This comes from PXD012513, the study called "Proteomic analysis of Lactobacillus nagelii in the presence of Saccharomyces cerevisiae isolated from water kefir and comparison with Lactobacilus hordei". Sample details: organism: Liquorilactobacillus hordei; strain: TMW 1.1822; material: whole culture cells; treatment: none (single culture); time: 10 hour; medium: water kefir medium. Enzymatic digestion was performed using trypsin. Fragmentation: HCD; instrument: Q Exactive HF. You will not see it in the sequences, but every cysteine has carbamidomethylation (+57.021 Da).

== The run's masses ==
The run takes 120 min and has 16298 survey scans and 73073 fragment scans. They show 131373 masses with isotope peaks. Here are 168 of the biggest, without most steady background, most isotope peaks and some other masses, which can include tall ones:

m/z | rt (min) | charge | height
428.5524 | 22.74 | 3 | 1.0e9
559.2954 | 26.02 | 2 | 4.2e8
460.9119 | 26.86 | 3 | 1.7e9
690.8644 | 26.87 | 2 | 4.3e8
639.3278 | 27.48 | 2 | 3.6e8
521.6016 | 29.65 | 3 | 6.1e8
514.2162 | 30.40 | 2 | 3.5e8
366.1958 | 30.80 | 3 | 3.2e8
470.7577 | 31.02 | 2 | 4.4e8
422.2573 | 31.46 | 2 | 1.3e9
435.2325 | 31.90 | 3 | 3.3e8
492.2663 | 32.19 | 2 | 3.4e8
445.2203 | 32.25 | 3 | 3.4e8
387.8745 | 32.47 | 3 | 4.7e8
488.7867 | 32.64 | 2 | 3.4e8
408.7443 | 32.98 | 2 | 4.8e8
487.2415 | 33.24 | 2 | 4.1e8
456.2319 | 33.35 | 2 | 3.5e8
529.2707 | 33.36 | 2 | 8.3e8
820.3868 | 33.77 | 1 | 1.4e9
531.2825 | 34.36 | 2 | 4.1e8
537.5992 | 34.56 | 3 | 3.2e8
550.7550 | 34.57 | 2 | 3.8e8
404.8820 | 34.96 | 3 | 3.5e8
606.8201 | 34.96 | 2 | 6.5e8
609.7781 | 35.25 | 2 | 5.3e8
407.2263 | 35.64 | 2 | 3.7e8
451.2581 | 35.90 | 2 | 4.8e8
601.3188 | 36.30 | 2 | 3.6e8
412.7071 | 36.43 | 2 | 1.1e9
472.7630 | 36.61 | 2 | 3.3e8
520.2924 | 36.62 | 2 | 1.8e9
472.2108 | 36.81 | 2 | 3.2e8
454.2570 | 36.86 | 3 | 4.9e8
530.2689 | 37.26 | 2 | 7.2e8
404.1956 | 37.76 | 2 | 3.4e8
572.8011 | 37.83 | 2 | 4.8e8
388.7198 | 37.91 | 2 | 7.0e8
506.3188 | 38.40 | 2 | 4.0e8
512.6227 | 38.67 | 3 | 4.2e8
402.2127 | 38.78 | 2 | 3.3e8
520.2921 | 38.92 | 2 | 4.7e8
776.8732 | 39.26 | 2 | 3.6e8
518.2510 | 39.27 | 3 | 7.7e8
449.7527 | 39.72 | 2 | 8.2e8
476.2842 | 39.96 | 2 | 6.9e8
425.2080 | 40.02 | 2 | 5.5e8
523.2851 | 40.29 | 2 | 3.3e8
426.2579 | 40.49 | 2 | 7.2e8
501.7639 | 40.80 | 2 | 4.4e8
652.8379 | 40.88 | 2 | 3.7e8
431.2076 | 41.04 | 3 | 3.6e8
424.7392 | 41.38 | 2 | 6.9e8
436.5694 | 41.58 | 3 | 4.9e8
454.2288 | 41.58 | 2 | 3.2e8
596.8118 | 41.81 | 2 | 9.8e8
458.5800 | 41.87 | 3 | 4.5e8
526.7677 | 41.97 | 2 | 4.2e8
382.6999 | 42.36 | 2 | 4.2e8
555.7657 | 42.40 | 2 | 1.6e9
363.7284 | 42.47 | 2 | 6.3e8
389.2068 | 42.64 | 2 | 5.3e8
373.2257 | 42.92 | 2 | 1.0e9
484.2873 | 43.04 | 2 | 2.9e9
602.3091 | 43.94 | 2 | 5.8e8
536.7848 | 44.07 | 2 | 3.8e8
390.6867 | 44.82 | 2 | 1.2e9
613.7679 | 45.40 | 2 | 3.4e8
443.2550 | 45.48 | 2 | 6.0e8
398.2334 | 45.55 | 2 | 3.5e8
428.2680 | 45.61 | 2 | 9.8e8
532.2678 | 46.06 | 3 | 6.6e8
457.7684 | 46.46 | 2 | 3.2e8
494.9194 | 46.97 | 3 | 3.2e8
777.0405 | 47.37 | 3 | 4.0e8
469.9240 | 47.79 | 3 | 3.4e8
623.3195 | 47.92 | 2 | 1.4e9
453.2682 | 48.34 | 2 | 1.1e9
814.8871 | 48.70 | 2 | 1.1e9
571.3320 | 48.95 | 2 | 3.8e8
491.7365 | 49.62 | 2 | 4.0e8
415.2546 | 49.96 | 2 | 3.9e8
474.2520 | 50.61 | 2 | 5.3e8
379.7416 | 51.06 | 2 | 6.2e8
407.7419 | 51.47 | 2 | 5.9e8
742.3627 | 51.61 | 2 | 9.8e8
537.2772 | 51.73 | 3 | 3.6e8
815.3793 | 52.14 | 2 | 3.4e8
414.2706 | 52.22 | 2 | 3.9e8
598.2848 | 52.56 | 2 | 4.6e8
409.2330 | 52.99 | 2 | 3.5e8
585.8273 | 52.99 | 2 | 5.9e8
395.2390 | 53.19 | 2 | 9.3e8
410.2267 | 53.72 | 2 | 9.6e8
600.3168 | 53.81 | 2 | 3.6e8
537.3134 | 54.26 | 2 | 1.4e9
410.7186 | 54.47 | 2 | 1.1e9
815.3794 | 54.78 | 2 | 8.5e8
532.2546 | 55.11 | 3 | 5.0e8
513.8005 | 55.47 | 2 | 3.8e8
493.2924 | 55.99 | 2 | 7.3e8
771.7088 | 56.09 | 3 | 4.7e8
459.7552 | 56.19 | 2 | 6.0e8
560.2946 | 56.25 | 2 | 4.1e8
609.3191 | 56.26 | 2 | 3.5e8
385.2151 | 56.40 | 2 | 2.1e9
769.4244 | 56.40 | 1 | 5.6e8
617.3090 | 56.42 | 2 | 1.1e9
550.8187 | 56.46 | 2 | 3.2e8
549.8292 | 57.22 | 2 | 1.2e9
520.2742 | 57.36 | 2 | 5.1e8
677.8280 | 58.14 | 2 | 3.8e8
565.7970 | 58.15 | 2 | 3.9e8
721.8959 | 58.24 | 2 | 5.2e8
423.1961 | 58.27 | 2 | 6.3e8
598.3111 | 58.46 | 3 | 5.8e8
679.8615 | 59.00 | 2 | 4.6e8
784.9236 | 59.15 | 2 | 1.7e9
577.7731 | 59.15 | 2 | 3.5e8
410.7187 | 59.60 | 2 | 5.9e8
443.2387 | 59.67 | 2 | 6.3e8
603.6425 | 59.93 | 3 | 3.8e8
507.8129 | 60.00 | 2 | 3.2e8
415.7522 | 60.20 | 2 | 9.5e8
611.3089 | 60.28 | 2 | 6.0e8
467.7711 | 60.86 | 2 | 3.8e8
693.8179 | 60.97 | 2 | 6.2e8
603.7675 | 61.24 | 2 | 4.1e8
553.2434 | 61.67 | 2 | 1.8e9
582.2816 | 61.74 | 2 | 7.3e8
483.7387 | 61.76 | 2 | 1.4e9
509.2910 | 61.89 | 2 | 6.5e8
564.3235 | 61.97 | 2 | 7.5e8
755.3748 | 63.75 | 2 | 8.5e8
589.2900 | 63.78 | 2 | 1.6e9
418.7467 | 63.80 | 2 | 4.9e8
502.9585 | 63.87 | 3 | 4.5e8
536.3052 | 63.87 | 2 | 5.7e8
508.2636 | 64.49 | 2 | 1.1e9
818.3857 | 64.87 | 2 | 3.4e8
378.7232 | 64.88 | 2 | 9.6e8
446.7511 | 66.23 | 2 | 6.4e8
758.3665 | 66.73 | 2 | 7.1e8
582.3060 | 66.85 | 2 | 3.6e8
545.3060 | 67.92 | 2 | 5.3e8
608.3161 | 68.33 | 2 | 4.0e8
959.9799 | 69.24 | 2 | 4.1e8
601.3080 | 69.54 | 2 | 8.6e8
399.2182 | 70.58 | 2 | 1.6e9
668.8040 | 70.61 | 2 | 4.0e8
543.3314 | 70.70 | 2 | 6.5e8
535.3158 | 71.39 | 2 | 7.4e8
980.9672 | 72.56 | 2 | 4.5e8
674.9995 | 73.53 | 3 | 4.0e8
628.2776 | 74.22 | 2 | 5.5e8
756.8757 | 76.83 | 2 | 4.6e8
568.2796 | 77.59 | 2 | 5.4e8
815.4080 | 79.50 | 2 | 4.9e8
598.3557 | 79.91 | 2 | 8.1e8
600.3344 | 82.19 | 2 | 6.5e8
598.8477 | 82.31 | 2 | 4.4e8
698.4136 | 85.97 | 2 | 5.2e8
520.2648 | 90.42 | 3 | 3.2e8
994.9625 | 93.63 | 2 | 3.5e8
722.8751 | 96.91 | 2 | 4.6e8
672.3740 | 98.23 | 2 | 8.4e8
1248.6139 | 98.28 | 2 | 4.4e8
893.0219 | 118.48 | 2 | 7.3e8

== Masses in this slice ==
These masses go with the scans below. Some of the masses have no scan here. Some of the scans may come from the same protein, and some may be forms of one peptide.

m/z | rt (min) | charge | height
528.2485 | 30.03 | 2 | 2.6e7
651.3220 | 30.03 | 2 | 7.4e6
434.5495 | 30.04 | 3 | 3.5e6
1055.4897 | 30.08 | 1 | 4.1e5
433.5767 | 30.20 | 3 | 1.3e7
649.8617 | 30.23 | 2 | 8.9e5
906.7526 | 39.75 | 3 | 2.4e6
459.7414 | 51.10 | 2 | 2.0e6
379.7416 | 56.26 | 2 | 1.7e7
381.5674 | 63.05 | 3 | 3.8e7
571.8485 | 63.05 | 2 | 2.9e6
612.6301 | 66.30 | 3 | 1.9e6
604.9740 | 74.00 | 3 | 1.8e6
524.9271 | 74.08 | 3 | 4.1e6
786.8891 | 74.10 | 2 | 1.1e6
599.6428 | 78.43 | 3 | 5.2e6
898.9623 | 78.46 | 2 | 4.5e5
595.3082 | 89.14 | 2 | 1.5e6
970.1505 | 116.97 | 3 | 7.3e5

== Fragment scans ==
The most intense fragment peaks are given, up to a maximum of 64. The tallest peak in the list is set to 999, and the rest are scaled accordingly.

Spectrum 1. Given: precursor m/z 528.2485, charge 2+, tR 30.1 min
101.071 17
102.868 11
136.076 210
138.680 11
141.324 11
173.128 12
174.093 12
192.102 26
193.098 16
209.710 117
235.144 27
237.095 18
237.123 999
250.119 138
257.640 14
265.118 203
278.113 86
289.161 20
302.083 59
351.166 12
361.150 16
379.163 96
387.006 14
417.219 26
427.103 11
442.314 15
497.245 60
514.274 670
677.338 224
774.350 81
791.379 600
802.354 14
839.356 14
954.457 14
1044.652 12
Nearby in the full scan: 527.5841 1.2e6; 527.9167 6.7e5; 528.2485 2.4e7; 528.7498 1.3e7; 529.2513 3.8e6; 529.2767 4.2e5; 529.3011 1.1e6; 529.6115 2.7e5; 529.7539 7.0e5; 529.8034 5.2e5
Possible peptides: {"TYNYPQNR": "firm, 99%"}
From: Peptide chain release factor 1 (prfA, A0A3S6QPN0, Liquorilactobacillus hordei)
What each peak is:
101.071 17 immonium Q
102.868 11 ?
136.076 210 immonium Y
138.680 11 ?
141.324 11 ?
173.128 12 ?
174.093 12 ?
192.102 26 ?
193.098 16 ?
209.710 117 ?
235.144 27 ?
237.095 18 ?
237.123 999 a2
250.119 138 internal YN-CO
257.640 14 y4 2+
265.118 203 b2
278.113 86 internal YN
289.161 20 y2
302.083 59 ?
351.166 12 a3
361.150 16 b3-H2O
379.163 96 b3
387.006 14 ?
417.219 26 y3
427.103 11 ?
442.314 15 ?
497.245 60 y4-NH3
514.274 670 y4
677.338 224 y5
774.350 81 y6-NH3
791.379 600 y6
802.354 14 ?
839.356 14 ?
954.457 14 y7
1044.652 12 ?

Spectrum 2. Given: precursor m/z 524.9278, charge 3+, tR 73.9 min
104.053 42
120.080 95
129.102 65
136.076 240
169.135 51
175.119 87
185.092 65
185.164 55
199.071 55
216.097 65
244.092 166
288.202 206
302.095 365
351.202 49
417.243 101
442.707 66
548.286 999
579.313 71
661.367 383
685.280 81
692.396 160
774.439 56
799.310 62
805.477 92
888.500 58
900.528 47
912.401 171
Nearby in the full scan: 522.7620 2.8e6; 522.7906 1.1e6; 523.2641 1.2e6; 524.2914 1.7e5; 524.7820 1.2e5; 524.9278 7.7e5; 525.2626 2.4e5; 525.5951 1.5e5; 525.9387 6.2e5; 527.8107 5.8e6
Possible peptides: {"DPNDDKNIIMEIR": "firm, 99%"}
From: Peptide chain release factor 1 (prfA, A0A3S6QPN0, Liquorilactobacillus hordei)
What each peak is:
104.053 42 immonium M
120.080 95 ?
129.102 65 ?
136.076 240 ?
169.135 51 ?
175.119 87 y1
185.092 65 a2
185.164 55 ?
199.071 55 ?
216.097 65 ?
244.092 166 ?
288.202 206 y2
302.095 365 ?
351.202 49 ?
417.243 101 y3
442.707 66 ?
548.286 999 y4
579.313 71 ?
661.367 383 y5
685.280 81 b6
692.396 160 ?
774.439 56 ?
799.310 62 b7
805.477 92 ?
888.500 58 y7
900.528 47 ?
912.401 171 b8

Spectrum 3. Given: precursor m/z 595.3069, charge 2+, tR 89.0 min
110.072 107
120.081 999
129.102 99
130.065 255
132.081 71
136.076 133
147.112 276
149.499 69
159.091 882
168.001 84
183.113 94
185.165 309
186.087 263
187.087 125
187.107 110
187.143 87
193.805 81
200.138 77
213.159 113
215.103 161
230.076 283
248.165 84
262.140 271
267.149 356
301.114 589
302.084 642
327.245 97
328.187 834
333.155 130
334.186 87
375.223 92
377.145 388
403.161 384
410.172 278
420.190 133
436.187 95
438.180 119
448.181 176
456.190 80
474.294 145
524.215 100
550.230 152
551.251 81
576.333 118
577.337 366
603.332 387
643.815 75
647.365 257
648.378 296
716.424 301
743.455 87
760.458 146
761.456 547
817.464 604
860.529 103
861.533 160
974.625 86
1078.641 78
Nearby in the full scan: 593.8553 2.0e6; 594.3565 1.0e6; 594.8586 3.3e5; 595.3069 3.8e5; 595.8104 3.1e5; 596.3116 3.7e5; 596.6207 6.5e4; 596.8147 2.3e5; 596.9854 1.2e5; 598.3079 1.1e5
Possible peptides: {"EGWTIEVLDK": "firm, 99%"}
From: Peptide chain release factor 1 (prfA, A0A3S6QPN0, Liquorilactobacillus hordei)
What each peak is:
110.072 107 ?
120.081 999 ?
129.102 99 y1-H2O
130.065 255 ?
132.081 71 ?
136.076 133 ?
147.112 276 y1
149.499 69 ?
159.091 882 immonium W
168.001 84 ?
183.113 94 ?
185.165 309 ?
186.087 263 ?
187.087 125 ?
187.107 110 ?
187.143 87 ?
193.805 81 ?
200.138 77 ?
213.159 113 ?
215.103 161 ?
230.076 283 ?
248.165 84 ?
262.140 271 y2
267.149 356 ?
301.114 589 ?
302.084 642 ?
327.245 97 ?
328.187 834 internal VLD
333.155 130 ?
334.186 87 ?
375.223 92 y3
377.145 388 ?
403.161 384 ?
410.172 278 ?
420.190 133 ?
436.187 95 ?
438.180 119 ?
448.181 176 ?
456.190 80 b4-H2O
474.294 145 y4
524.215 100 ?
550.230 152 ?
551.251 81 ?
576.333 118 ?
577.337 366 ?
603.332 387 y5
643.815 75 ?
647.365 257 ?
648.378 296 ?
716.424 301 y6
743.455 87 ?
760.458 146 ?
761.456 547 ?
817.464 604 y7
860.529 103 ?
861.533 160 ?
974.625 86 ?
1078.641 78 ?

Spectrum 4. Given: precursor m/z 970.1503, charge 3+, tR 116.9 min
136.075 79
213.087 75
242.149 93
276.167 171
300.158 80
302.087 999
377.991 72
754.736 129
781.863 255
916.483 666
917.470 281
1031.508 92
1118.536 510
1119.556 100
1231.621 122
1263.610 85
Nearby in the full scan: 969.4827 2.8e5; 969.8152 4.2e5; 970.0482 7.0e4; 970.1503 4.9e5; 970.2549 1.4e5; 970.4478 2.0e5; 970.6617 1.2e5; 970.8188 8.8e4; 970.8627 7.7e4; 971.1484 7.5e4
Possible peptides: {"LQSLEDRYEELGELLSDPDIISDTR as its M+2 isotope": "good, 90%"}
From: Peptide chain release factor 1 (prfA, A0A3S6QPN0, Liquorilactobacillus hordei)
What each peak is:
136.075 79 immonium Y
213.087 75 internal DP
242.149 93 b2
276.167 171 y2
300.158 80 internal ELG
302.087 999 ?
377.991 72 ?
754.736 129 ?
781.863 255 b13 2+
916.483 666 y8
917.470 281 ?
1031.508 92 y9
1118.536 510 y10
1119.556 100 ?
1231.621 122 y11
1263.610 85 b10

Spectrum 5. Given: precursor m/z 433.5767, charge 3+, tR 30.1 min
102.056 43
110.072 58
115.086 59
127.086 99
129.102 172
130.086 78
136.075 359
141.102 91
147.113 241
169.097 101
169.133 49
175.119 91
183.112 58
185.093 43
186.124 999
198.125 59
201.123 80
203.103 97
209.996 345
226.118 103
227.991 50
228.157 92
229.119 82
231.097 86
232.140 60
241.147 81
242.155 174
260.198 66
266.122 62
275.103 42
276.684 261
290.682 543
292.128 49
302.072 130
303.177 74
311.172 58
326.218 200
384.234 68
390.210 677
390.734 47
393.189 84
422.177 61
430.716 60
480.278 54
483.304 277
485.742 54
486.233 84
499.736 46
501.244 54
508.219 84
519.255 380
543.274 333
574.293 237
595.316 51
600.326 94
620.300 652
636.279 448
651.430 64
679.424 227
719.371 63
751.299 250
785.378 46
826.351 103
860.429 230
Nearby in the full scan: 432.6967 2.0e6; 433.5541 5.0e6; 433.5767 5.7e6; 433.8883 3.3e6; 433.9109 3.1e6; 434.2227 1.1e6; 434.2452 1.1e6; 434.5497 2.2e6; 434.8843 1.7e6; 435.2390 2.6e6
Possible peptides: {"VQRVPVTESAGR": "firm, 99%"}
From: Peptide chain release factor 1 (prfA, A0A3S6QPN0, Liquorilactobacillus hordei)
What each peak is:
102.056 43 immonium E
110.072 58 ?
115.086 59 ?
127.086 99 ?
129.102 172 ?
130.086 78 ?
136.075 359 ?
141.102 91 ?
147.113 241 ?
169.097 101 ?
169.133 49 ?
175.119 91 y1
183.112 58 ?
185.093 43 ?
186.124 999 ?
198.125 59 ?
201.123 80 ?
203.103 97 ?
209.996 345 ?
226.118 103 ?
227.991 50 ?
228.157 92 ?
229.119 82 ?
231.097 86 ?
232.140 60 y2
241.147 81 ?
242.155 174 b4 2+
260.198 66 ?
266.122 62 ?
275.103 42 ?
276.684 261 ?
290.682 543 b5 2+
292.128 49 ?
302.072 130 ?
303.177 74 y3
311.172 58 ?
326.218 200 ?
384.234 68 b3
390.210 677 y4
390.734 47 ?
393.189 84 ?
422.177 61 ?
430.716 60 ?
480.278 54 ?
483.304 277 b4
485.742 54 ?
486.233 84 ?
499.736 46 ?
501.244 54 y5-H2O
508.219 84 ?
519.255 380 y5
543.274 333 ?
574.293 237 ?
595.316 51 ?
600.326 94 y11 2+
620.300 652 y6
636.279 448 ?
651.430 64 a6
679.424 227 b6
719.371 63 y7
751.299 250 ?
785.378 46 ?
826.351 103 ?
860.429 230 ?

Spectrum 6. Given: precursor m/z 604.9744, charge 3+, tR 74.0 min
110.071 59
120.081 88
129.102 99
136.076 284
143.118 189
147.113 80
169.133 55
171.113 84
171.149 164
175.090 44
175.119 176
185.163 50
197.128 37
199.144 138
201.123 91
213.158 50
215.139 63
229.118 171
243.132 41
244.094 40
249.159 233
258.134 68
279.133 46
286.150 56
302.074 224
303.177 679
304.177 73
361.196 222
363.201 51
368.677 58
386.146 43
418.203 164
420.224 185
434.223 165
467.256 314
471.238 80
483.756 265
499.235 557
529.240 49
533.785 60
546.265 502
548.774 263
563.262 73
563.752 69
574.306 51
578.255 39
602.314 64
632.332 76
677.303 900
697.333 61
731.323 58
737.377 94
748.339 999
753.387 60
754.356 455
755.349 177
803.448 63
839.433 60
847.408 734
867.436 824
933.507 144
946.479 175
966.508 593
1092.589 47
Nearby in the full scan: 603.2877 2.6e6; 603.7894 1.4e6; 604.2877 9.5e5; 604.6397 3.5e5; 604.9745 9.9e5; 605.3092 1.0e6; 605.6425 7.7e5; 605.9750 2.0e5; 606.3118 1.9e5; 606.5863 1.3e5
Possible peptides: {"M[Oxidation]THLPTGIVVAMQDQR": "firm, 99%"}
From: Peptide chain release factor 1 (prfA, A0A3S6QPN0, Liquorilactobacillus hordei)
What each peak is:
110.071 59 immonium H
120.081 88 ?
129.102 99 ?
136.076 284 ?
143.118 189 internal GI-CO
147.113 80 ?
169.133 55 ?
171.113 84 internal GI
171.149 164 internal VV-CO
175.090 44 ?
175.119 176 y1
185.163 50 internal IV-CO
197.128 37 ?
199.144 138 internal VV
201.123 91 ?
213.158 50 internal IV
215.139 63 ?
229.118 171 ?
243.132 41 ?
244.094 40 internal QD
249.159 233 ?
258.134 68 ?
279.133 46 ?
286.150 56 y2-NH3
302.074 224 ?
303.177 679 y2
304.177 73 ?
361.196 222 ?
363.201 51 ?
368.677 58 b7-H2O 2+
386.146 43 b3
418.203 164 y3
420.224 185 ?
434.223 165 b8 2+
467.256 314 ?
471.238 80 a4
483.756 265 b9 2+
499.235 557 b4
529.240 49 y4-NH3
533.785 60 ?
546.265 502 y4
548.774 263 ?
563.262 73 ?
563.752 69 ?
574.306 51 ?
578.255 39 ?
602.314 64 ?
632.332 76 ?
677.303 900 y5
697.333 61 b6
731.323 58 y6-NH3
737.377 94 ?
748.339 999 y6
753.387 60 ?
754.356 455 b7
755.349 177 ?
803.448 63 ?
839.433 60 ?
847.408 734 y7
867.436 824 b8
933.507 144 ?
946.479 175 y8
966.508 593 b9
1092.589 47 ?

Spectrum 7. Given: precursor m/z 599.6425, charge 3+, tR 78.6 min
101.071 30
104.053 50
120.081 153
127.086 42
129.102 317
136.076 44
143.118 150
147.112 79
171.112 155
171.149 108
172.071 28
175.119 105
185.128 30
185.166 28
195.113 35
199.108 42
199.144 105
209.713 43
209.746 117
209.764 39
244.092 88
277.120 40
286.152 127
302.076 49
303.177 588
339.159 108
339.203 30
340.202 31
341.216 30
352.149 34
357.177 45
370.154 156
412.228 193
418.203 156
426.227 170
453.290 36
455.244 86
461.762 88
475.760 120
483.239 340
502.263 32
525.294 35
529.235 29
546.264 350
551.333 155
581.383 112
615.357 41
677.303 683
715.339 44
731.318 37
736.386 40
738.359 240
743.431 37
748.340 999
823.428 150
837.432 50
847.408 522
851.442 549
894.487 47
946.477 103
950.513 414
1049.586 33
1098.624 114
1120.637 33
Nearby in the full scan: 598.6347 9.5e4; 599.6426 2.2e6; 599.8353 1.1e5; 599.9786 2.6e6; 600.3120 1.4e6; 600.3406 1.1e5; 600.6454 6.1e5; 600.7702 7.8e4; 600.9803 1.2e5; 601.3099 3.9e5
Against scan 6, the neutral mass is about 16.00 Da lighter. Recurring here: scan 6's y1, y2, y3, y4, y5, y6, y7 and y8. Moved by the same mass, divided by the ion's charge: scan 6's b3 to 370.15, b4 to 483.24, b7 to 738.36, b8 to 851.44, b8 2+ to 426.23.
Possible peptides: {"MTHLPTGIVVAMQDQR": "firm, 99%"}
From: Peptide chain release factor 1 (prfA, A0A3S6QPN0, Liquorilactobacillus hordei)
What each peak is:
101.071 30 immonium Q
104.053 50 immonium M
120.081 153 ?
127.086 42 ?
129.102 317 ?
136.076 44 ?
143.118 150 internal GI-CO
147.112 79 ?
171.112 155 internal GI
171.149 108 internal VV-CO
172.071 28 ?
175.119 105 y1
185.128 30 ?
185.166 28 ?
195.113 35 ?
199.108 42 internal PT
199.144 105 internal VV
209.713 43 ?
209.746 117 ?
209.764 39 ?
244.092 88 internal QD
277.120 40 ?
286.152 127 y2-NH3
302.076 49 ?
303.177 588 y2
339.159 108 y5 2+
339.203 30 ?
340.202 31 ?
341.216 30 ?
352.149 34 ?
357.177 45 ?
370.154 156 b3
412.228 193 ?
418.203 156 y3
426.227 170 b8 2+
453.290 36 ?
455.244 86 a4
461.762 88 ?
475.760 120 b9 2+
483.239 340 b4
502.263 32 ?
525.294 35 b10 2+
529.235 29 y4-NH3
546.264 350 y4
551.333 155 ?
581.383 112 ?
615.357 41 ?
677.303 683 y5
715.339 44 ?
731.318 37 y6-NH3
736.386 40 ?
738.359 240 b7
743.431 37 ?
748.340 999 y6
823.428 150 ?
837.432 50 ?
847.408 522 y7
851.442 549 b8
894.487 47 ?
946.477 103 y8
950.513 414 b9
1049.586 33 b10
1098.624 114 ?
1120.637 33 ?

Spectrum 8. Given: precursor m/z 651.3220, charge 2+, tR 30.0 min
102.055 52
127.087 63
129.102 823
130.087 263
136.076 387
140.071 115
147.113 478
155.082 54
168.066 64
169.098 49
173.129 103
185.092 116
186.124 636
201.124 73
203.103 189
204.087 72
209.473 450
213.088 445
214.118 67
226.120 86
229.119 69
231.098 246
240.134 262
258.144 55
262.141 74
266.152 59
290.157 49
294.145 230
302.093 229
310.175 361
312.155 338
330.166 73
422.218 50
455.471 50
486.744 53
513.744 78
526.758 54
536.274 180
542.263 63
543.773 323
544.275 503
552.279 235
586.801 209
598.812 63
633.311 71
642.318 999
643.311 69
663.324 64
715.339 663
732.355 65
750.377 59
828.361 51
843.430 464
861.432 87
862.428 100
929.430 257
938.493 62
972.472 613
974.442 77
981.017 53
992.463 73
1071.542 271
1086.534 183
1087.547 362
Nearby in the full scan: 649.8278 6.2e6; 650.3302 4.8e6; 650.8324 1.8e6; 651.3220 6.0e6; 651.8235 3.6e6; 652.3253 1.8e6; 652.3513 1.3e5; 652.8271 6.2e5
Possible peptides: {"ETVEKYNQYK": "firm, 99%"}
From: Peptide chain release factor 1 (prfA, A0A3S6QPN0, Liquorilactobacillus hordei)
What each peak is:
102.055 52 a1
127.087 63 ?
129.102 823 y1-H2O
130.087 263 y1-NH3
136.076 387 immonium Y
140.071 115 ?
147.113 478 y1
155.082 54 ?
168.066 64 ?
169.098 49 ?
173.129 103 internal TV-CO
185.092 116 ?
186.124 636 ?
201.124 73 internal TV
203.103 189 a2
204.087 72 ?
209.473 450 ?
213.088 445 b2-H2O
214.118 67 ?
226.120 86 ?
229.119 69 internal VE
231.098 246 b2
240.134 262 internal EK-H2O
258.144 55 internal EK
262.141 74 ?
266.152 59 ?
290.157 49 ?
294.145 230 ?
302.093 229 ?
310.175 361 y2
312.155 338 b3-H2O
330.166 73 b3
422.218 50 y6 2+
455.471 50 ?
486.744 53 y7 2+
513.744 78 ?
526.758 54 ?
536.274 180 y8 2+
542.263 63 ?
543.773 323 ?
544.275 503 ?
552.279 235 y4
586.801 209 y9 2+
598.812 63 ?
633.311 71 ?
642.318 999 precursor-H2O 2+
643.311 69 ?
663.324 64 ?
715.339 663 y5
732.355 65 b6-H2O
750.377 59 b6
828.361 51 ?
843.430 464 y6
861.432 87 ?
862.428 100 ?
929.430 257 ?
938.493 62 ?
972.472 613 y7
974.442 77 b8-H2O
981.017 53 ?
992.463 73 b8
1071.542 271 y8
1086.534 183 ?
1087.547 362 ?

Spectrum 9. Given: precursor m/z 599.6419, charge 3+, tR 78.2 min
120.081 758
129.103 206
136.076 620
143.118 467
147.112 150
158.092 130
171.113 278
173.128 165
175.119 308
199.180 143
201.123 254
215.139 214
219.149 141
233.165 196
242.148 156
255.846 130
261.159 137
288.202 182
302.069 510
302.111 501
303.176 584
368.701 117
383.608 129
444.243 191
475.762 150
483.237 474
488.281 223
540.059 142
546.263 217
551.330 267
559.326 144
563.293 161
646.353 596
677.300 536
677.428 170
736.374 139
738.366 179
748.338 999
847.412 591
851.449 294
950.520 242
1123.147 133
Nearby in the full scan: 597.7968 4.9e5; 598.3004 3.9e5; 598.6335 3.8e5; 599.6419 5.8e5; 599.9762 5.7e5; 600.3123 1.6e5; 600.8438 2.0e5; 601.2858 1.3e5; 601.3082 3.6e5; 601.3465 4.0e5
Same precursor as scan 7 and at about the same time. Shared peaks include that scan's b9, b9 2+, y1, y2, y4, y5, y6 and y7.
Possible peptides: {"MTHLPTGIVVAMQDQR": "firm, 99%"}
From: Peptide chain release factor 1 (prfA, A0A3S6QPN0, Liquorilactobacillus hordei)
What each peak is:
120.081 758 ?
129.103 206 ?
136.076 620 ?
143.118 467 ?
147.112 150 ?
158.092 130 y1-NH3
171.113 278 ?
173.128 165 ?
175.119 308 y1
199.180 143 ?
201.123 254 ?
215.139 214 ?
219.149 141 ?
233.165 196 ?
242.148 156 ?
255.846 130 ?
261.159 137 ?
288.202 182 ?
302.069 510 ?
302.111 501 ?
303.176 584 y2
368.701 117 ?
383.608 129 ?
444.243 191 ?
475.762 150 b9 2+
483.237 474 b4
488.281 223 ?
540.059 142 ?
546.263 217 y4
551.330 267 ?
559.326 144 ?
563.293 161 ?
646.353 596 ?
677.300 536 y5
677.428 170 ?
736.374 139 ?
738.366 179 b7
748.338 999 y6
847.412 591 y7
851.449 294 b8
950.520 242 b9
1123.147 133 ?

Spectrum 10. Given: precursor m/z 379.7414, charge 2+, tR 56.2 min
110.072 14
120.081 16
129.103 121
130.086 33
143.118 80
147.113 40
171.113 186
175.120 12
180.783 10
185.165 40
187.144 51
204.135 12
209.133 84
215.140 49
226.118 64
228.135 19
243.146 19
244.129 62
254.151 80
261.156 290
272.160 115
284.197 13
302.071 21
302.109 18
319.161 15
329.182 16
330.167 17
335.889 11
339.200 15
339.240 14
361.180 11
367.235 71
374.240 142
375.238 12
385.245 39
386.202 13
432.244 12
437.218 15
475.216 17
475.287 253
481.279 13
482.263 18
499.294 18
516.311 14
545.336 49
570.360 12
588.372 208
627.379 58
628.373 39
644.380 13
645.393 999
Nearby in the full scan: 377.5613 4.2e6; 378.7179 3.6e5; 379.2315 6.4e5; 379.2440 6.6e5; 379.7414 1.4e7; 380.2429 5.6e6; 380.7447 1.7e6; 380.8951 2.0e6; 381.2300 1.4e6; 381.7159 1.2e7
Possible peptides: {"IGLTLNK": "firm, 99%"}
From: Peptide chain release factor 1 (prfA, A0A3S6QPN0, Liquorilactobacillus hordei)
What each peak is:
110.072 14 ?
120.081 16 ?
129.103 121 y1-H2O
130.086 33 y1-NH3
143.118 80 a2
147.113 40 y1
171.113 186 b2
175.120 12 ?
180.783 10 ?
185.165 40 ?
187.144 51 internal LT-CO
204.135 12 ?
209.133 84 ?
215.140 49 internal LT
226.118 64 ?
228.135 19 internal LN
243.146 19 y2-H2O
244.129 62 y2-NH3
254.151 80 internal GLT-H2O
261.156 290 y2
272.160 115 internal GLT
284.197 13 b3
302.071 21 ?
302.109 18 ?
319.161 15 ?
329.182 16 internal TLN
330.167 17 ?
335.889 11 ?
339.200 15 ?
339.240 14 ?
361.180 11 ?
367.235 71 b4-H2O
374.240 142 y3
375.238 12 ?
385.245 39 b4
386.202 13 ?
432.244 12 ?
437.218 15 ?
475.216 17 ?
475.287 253 y4
481.279 13 ?
482.263 18 ?
499.294 18 ?
516.311 14 ?
545.336 49 ?
570.360 12 y5-H2O
588.372 208 y5
627.379 58 y6-H2O
628.373 39 y6-NH3
644.380 13 ?
645.393 999 y6

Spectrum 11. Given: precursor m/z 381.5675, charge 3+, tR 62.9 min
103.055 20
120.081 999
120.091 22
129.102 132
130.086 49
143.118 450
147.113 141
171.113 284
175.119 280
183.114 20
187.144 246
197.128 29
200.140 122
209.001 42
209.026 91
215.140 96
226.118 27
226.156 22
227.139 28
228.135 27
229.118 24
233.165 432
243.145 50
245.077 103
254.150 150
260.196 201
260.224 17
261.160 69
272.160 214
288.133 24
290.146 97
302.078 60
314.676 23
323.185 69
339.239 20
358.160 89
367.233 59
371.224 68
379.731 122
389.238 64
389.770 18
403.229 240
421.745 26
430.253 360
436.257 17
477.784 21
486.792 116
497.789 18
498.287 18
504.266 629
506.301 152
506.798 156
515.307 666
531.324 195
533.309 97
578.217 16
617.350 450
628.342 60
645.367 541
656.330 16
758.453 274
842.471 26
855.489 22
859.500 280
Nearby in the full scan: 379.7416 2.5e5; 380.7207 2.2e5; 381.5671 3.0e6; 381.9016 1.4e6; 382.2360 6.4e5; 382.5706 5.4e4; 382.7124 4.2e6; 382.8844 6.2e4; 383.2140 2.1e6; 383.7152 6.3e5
Against scan 10, the neutral mass is about 384.21 Da heavier. The peaks in common include scan 10's b2. Shifted by that mass: scan 10's y1 to 531.32 (y4 here), y2 to 645.37 (y5 here), y3 to 758.45 (y6 here), y4 to 859.50 (y7 here).
Possible peptides: {"IGLTLNKLDR": "firm, 99%"}
From: Peptide chain release factor 1 (prfA, A0A3S6QPN0, Liquorilactobacillus hordei)
What each peak is:
103.055 20 ?
120.081 999 ?
120.091 22 ?
129.102 132 ?
130.086 49 ?
143.118 450 a2
147.113 141 ?
171.113 284 b2
175.119 280 y1
183.114 20 ?
187.144 246 internal LT-CO
197.128 29 internal LT-H2O
200.140 122 internal LN-CO
209.001 42 ?
209.026 91 ?
215.140 96 internal LT
226.118 27 ?
226.156 22 ?
227.139 28 ?
228.135 27 internal LN
229.118 24 internal LD
233.165 432 ?
243.145 50 internal NK
245.077 103 ?
254.150 150 internal GLT-H2O
260.196 201 ?
260.224 17 ?
261.160 69 ?
272.160 214 internal GLT
288.133 24 ?
290.146 97 y2
302.078 60 ?
314.676 23 y5-NH3 2+
323.185 69 y5 2+
339.239 20 ?
358.160 89 ?
367.233 59 b4-H2O
371.224 68 ?
379.731 122 y6 2+
389.238 64 ?
389.770 18 ?
403.229 240 y3
421.745 26 ?
430.253 360 y7 2+
436.257 17 ?
477.784 21 ?
486.792 116 y8 2+
497.789 18 ?
498.287 18 ?
504.266 629 ?
506.301 152 y9-H2O 2+
506.798 156 y9-H2O 2+ isotope
515.307 666 y9 2+
531.324 195 y4
533.309 97 ?
578.217 16 ?
617.350 450 ?
628.342 60 y5-NH3
645.367 541 y5
656.330 16 ?
758.453 274 y6
842.471 26 y7-NH3
855.489 22 ?
859.500 280 y7

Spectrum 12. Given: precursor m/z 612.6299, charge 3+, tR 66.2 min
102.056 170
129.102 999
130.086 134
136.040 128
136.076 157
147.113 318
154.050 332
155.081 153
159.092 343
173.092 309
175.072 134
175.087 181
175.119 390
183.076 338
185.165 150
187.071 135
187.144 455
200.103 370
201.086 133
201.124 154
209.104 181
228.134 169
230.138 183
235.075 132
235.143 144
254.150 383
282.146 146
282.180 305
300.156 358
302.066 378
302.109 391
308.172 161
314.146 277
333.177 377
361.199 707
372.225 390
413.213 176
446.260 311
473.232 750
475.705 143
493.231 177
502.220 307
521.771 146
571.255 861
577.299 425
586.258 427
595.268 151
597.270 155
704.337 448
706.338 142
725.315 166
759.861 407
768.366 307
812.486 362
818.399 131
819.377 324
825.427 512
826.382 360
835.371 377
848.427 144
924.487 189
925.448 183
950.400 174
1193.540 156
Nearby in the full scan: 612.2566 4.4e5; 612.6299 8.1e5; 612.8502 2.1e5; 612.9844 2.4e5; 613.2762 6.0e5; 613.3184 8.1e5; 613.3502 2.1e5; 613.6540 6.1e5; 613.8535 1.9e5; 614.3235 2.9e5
Possible peptides: {"EAVQTIKDDEEMLGEK as its M+1 isotope": "firm, 99%"}
From: Peptide chain release factor 1 (prfA, A0A3S6QPN0, Liquorilactobacillus hordei)
What each peak is:
102.056 170 a1
129.102 999 y1-H2O
130.086 134 y1-NH3
136.040 128 ?
136.076 157 ?
147.113 318 y1
154.050 332 ?
155.081 153 ?
159.092 343 ?
173.092 309 a2
175.072 134 ?
175.087 181 ?
175.119 390 ?
183.076 338 b2-H2O
185.165 150 ?
187.071 135 ?
187.144 455 ?
200.103 370 ?
201.086 133 b2
201.124 154 ?
209.104 181 ?
228.134 169 ?
230.138 183 ?
235.075 132 ?
235.143 144 ?
254.150 383 ?
282.146 146 b3-H2O
282.180 305 ?
300.156 358 b3
302.066 378 ?
302.109 391 ?
308.172 161 ?
314.146 277 ?
333.177 377 y3
361.199 707 ?
372.225 390 ?
413.213 176 ?
446.260 311 y4
473.232 750 ?
475.705 143 y8 2+
493.231 177 ?
502.220 307 ?
521.771 146 ?
571.255 861 ?
577.299 425 y5
586.258 427 ?
595.268 151 ?
597.270 155 y10 2+
704.337 448 y12 2+
706.338 142 y6
725.315 166 ?
759.861 407 y13-NH3 2+
768.366 307 y13 2+
812.486 362 ?
818.399 131 ?
819.377 324 ?
825.427 512 ?
826.382 360 ?
835.371 377 ?
848.427 144 ?
924.487 189 ?
925.448 183 ?
950.400 174 y8
1193.540 156 y10

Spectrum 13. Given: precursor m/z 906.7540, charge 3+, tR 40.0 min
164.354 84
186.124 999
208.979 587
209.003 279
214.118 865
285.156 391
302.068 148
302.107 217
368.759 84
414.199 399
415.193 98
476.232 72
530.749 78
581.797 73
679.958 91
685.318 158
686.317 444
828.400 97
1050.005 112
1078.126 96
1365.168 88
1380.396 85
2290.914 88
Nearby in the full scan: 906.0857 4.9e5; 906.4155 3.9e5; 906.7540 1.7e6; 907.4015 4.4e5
Possible peptides: unidentified

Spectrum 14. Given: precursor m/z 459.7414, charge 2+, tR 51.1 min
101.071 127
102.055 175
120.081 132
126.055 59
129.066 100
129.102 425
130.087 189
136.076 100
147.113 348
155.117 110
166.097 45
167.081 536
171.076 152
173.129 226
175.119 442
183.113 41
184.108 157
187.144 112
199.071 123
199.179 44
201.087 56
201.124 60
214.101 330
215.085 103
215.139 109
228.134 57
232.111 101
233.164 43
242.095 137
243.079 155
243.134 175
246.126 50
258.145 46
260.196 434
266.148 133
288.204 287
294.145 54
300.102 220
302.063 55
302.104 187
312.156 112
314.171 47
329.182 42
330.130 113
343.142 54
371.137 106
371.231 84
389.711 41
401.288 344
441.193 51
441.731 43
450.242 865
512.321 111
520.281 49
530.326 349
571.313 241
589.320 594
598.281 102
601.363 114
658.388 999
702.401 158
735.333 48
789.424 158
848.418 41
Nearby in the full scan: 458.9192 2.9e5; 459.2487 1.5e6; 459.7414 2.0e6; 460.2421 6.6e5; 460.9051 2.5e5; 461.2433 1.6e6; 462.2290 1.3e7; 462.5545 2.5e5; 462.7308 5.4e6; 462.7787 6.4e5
Possible peptides: {"ESLEAEIK": "good, 95%"}
From: Peptide chain release factor 1 (prfA, A0A3S6QPN0, Liquorilactobacillus hordei)
What each peak is:
101.071 127 ?
102.055 175 a1
120.081 132 ?
126.055 59 ?
129.066 100 ?
129.102 425 y1-H2O
130.087 189 y1-NH3
136.076 100 ?
147.113 348 y1
155.117 110 ?
166.097 45 ?
167.081 536 ?
171.076 152 ?
173.129 226 ?
175.119 442 ?
183.113 41 ?
184.108 157 ?
187.144 112 ?
199.071 123 b2-H2O
199.179 44 ?
201.087 56 ?
201.124 60 ?
214.101 330 ?
215.085 103 ?
215.139 109 ?
228.134 57 ?
232.111 101 ?
233.164 43 ?
242.095 137 ?
243.079 155 ?
243.134 175 ?
246.126 50 ?
258.145 46 ?
260.196 434 y2
266.148 133 ?
288.204 287 ?
294.145 54 ?
300.102 220 ?
302.063 55 ?
302.104 187 ?
312.156 112 b3-H2O
314.171 47 internal LEA
329.182 42 ?
330.130 113 internal EAE
343.142 54 ?
371.137 106 ?
371.231 84 y3-H2O
389.711 41 ?
401.288 344 ?
441.193 51 b4-H2O
441.731 43 ?
450.242 865 ?
512.321 111 ?
520.281 49 ?
530.326 349 ?
571.313 241 y5-H2O
589.320 594 y5
598.281 102 ?
601.363 114 ?
658.388 999 ?
702.401 158 y6
735.333 48 ?
789.424 158 ?
848.418 41 ?
Likely co-fragmented peptide: QMGAEIIR/2 at m/z 459.25, with y1 at 175.12 | y2 at 288.20 | y3 at 401.29 | y4 at 530.33 | y5 at 601.36 | y6 at 658.39 | y7 at 789.42

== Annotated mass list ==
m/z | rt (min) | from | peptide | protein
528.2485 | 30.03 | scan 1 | TYNYPQNR | prfA
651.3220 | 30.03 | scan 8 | ETVEKYNQYK | prfA
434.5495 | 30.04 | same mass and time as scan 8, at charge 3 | ETVEKYNQYK | prfA
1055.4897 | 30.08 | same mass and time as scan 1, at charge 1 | TYNYPQNR | prfA
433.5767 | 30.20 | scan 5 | VQRVPVTESAGR | prfA
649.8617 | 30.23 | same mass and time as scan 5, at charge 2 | VQRVPVTESAGR | prfA
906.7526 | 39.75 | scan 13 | unknown | -
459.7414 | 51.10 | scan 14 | ESLEAEIK | prfA
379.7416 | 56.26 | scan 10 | IGLTLNK | prfA
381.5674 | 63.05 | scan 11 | IGLTLNKLDR | prfA
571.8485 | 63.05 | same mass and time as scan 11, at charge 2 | IGLTLNKLDR | prfA
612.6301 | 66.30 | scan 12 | EAVQTIKDDEEMLGEK as its M+1 isotope | prfA
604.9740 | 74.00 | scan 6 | M[Oxidation]THLPTGIVVAMQDQR | prfA
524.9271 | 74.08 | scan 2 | DPNDDKNIIMEIR | prfA
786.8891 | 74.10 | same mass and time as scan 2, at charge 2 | DPNDDKNIIMEIR | prfA
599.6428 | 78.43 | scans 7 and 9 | MTHLPTGIVVAMQDQR | prfA
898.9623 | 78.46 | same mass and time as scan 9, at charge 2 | MTHLPTGIVVAMQDQR | prfA
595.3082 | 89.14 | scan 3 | EGWTIEVLDK | prfA
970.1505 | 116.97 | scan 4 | LQSLEDRYEELGELLSDPDIISDTR as its M+2 isotope | prfA

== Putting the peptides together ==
- Scans 1, 2, 3, 4, 5, 6, 7, 8, 9, 10, 11, 12 and 14: 11 peptides of Peptide chain release factor 1 (prfA, A0A3S6QPN0, Liquorilactobacillus hordei). These scans cover residues 8-32, 46-71, 92-99, 106-118, 144-153, 186-197, 247-262, 310-317 and 323-332 of its 360 residues.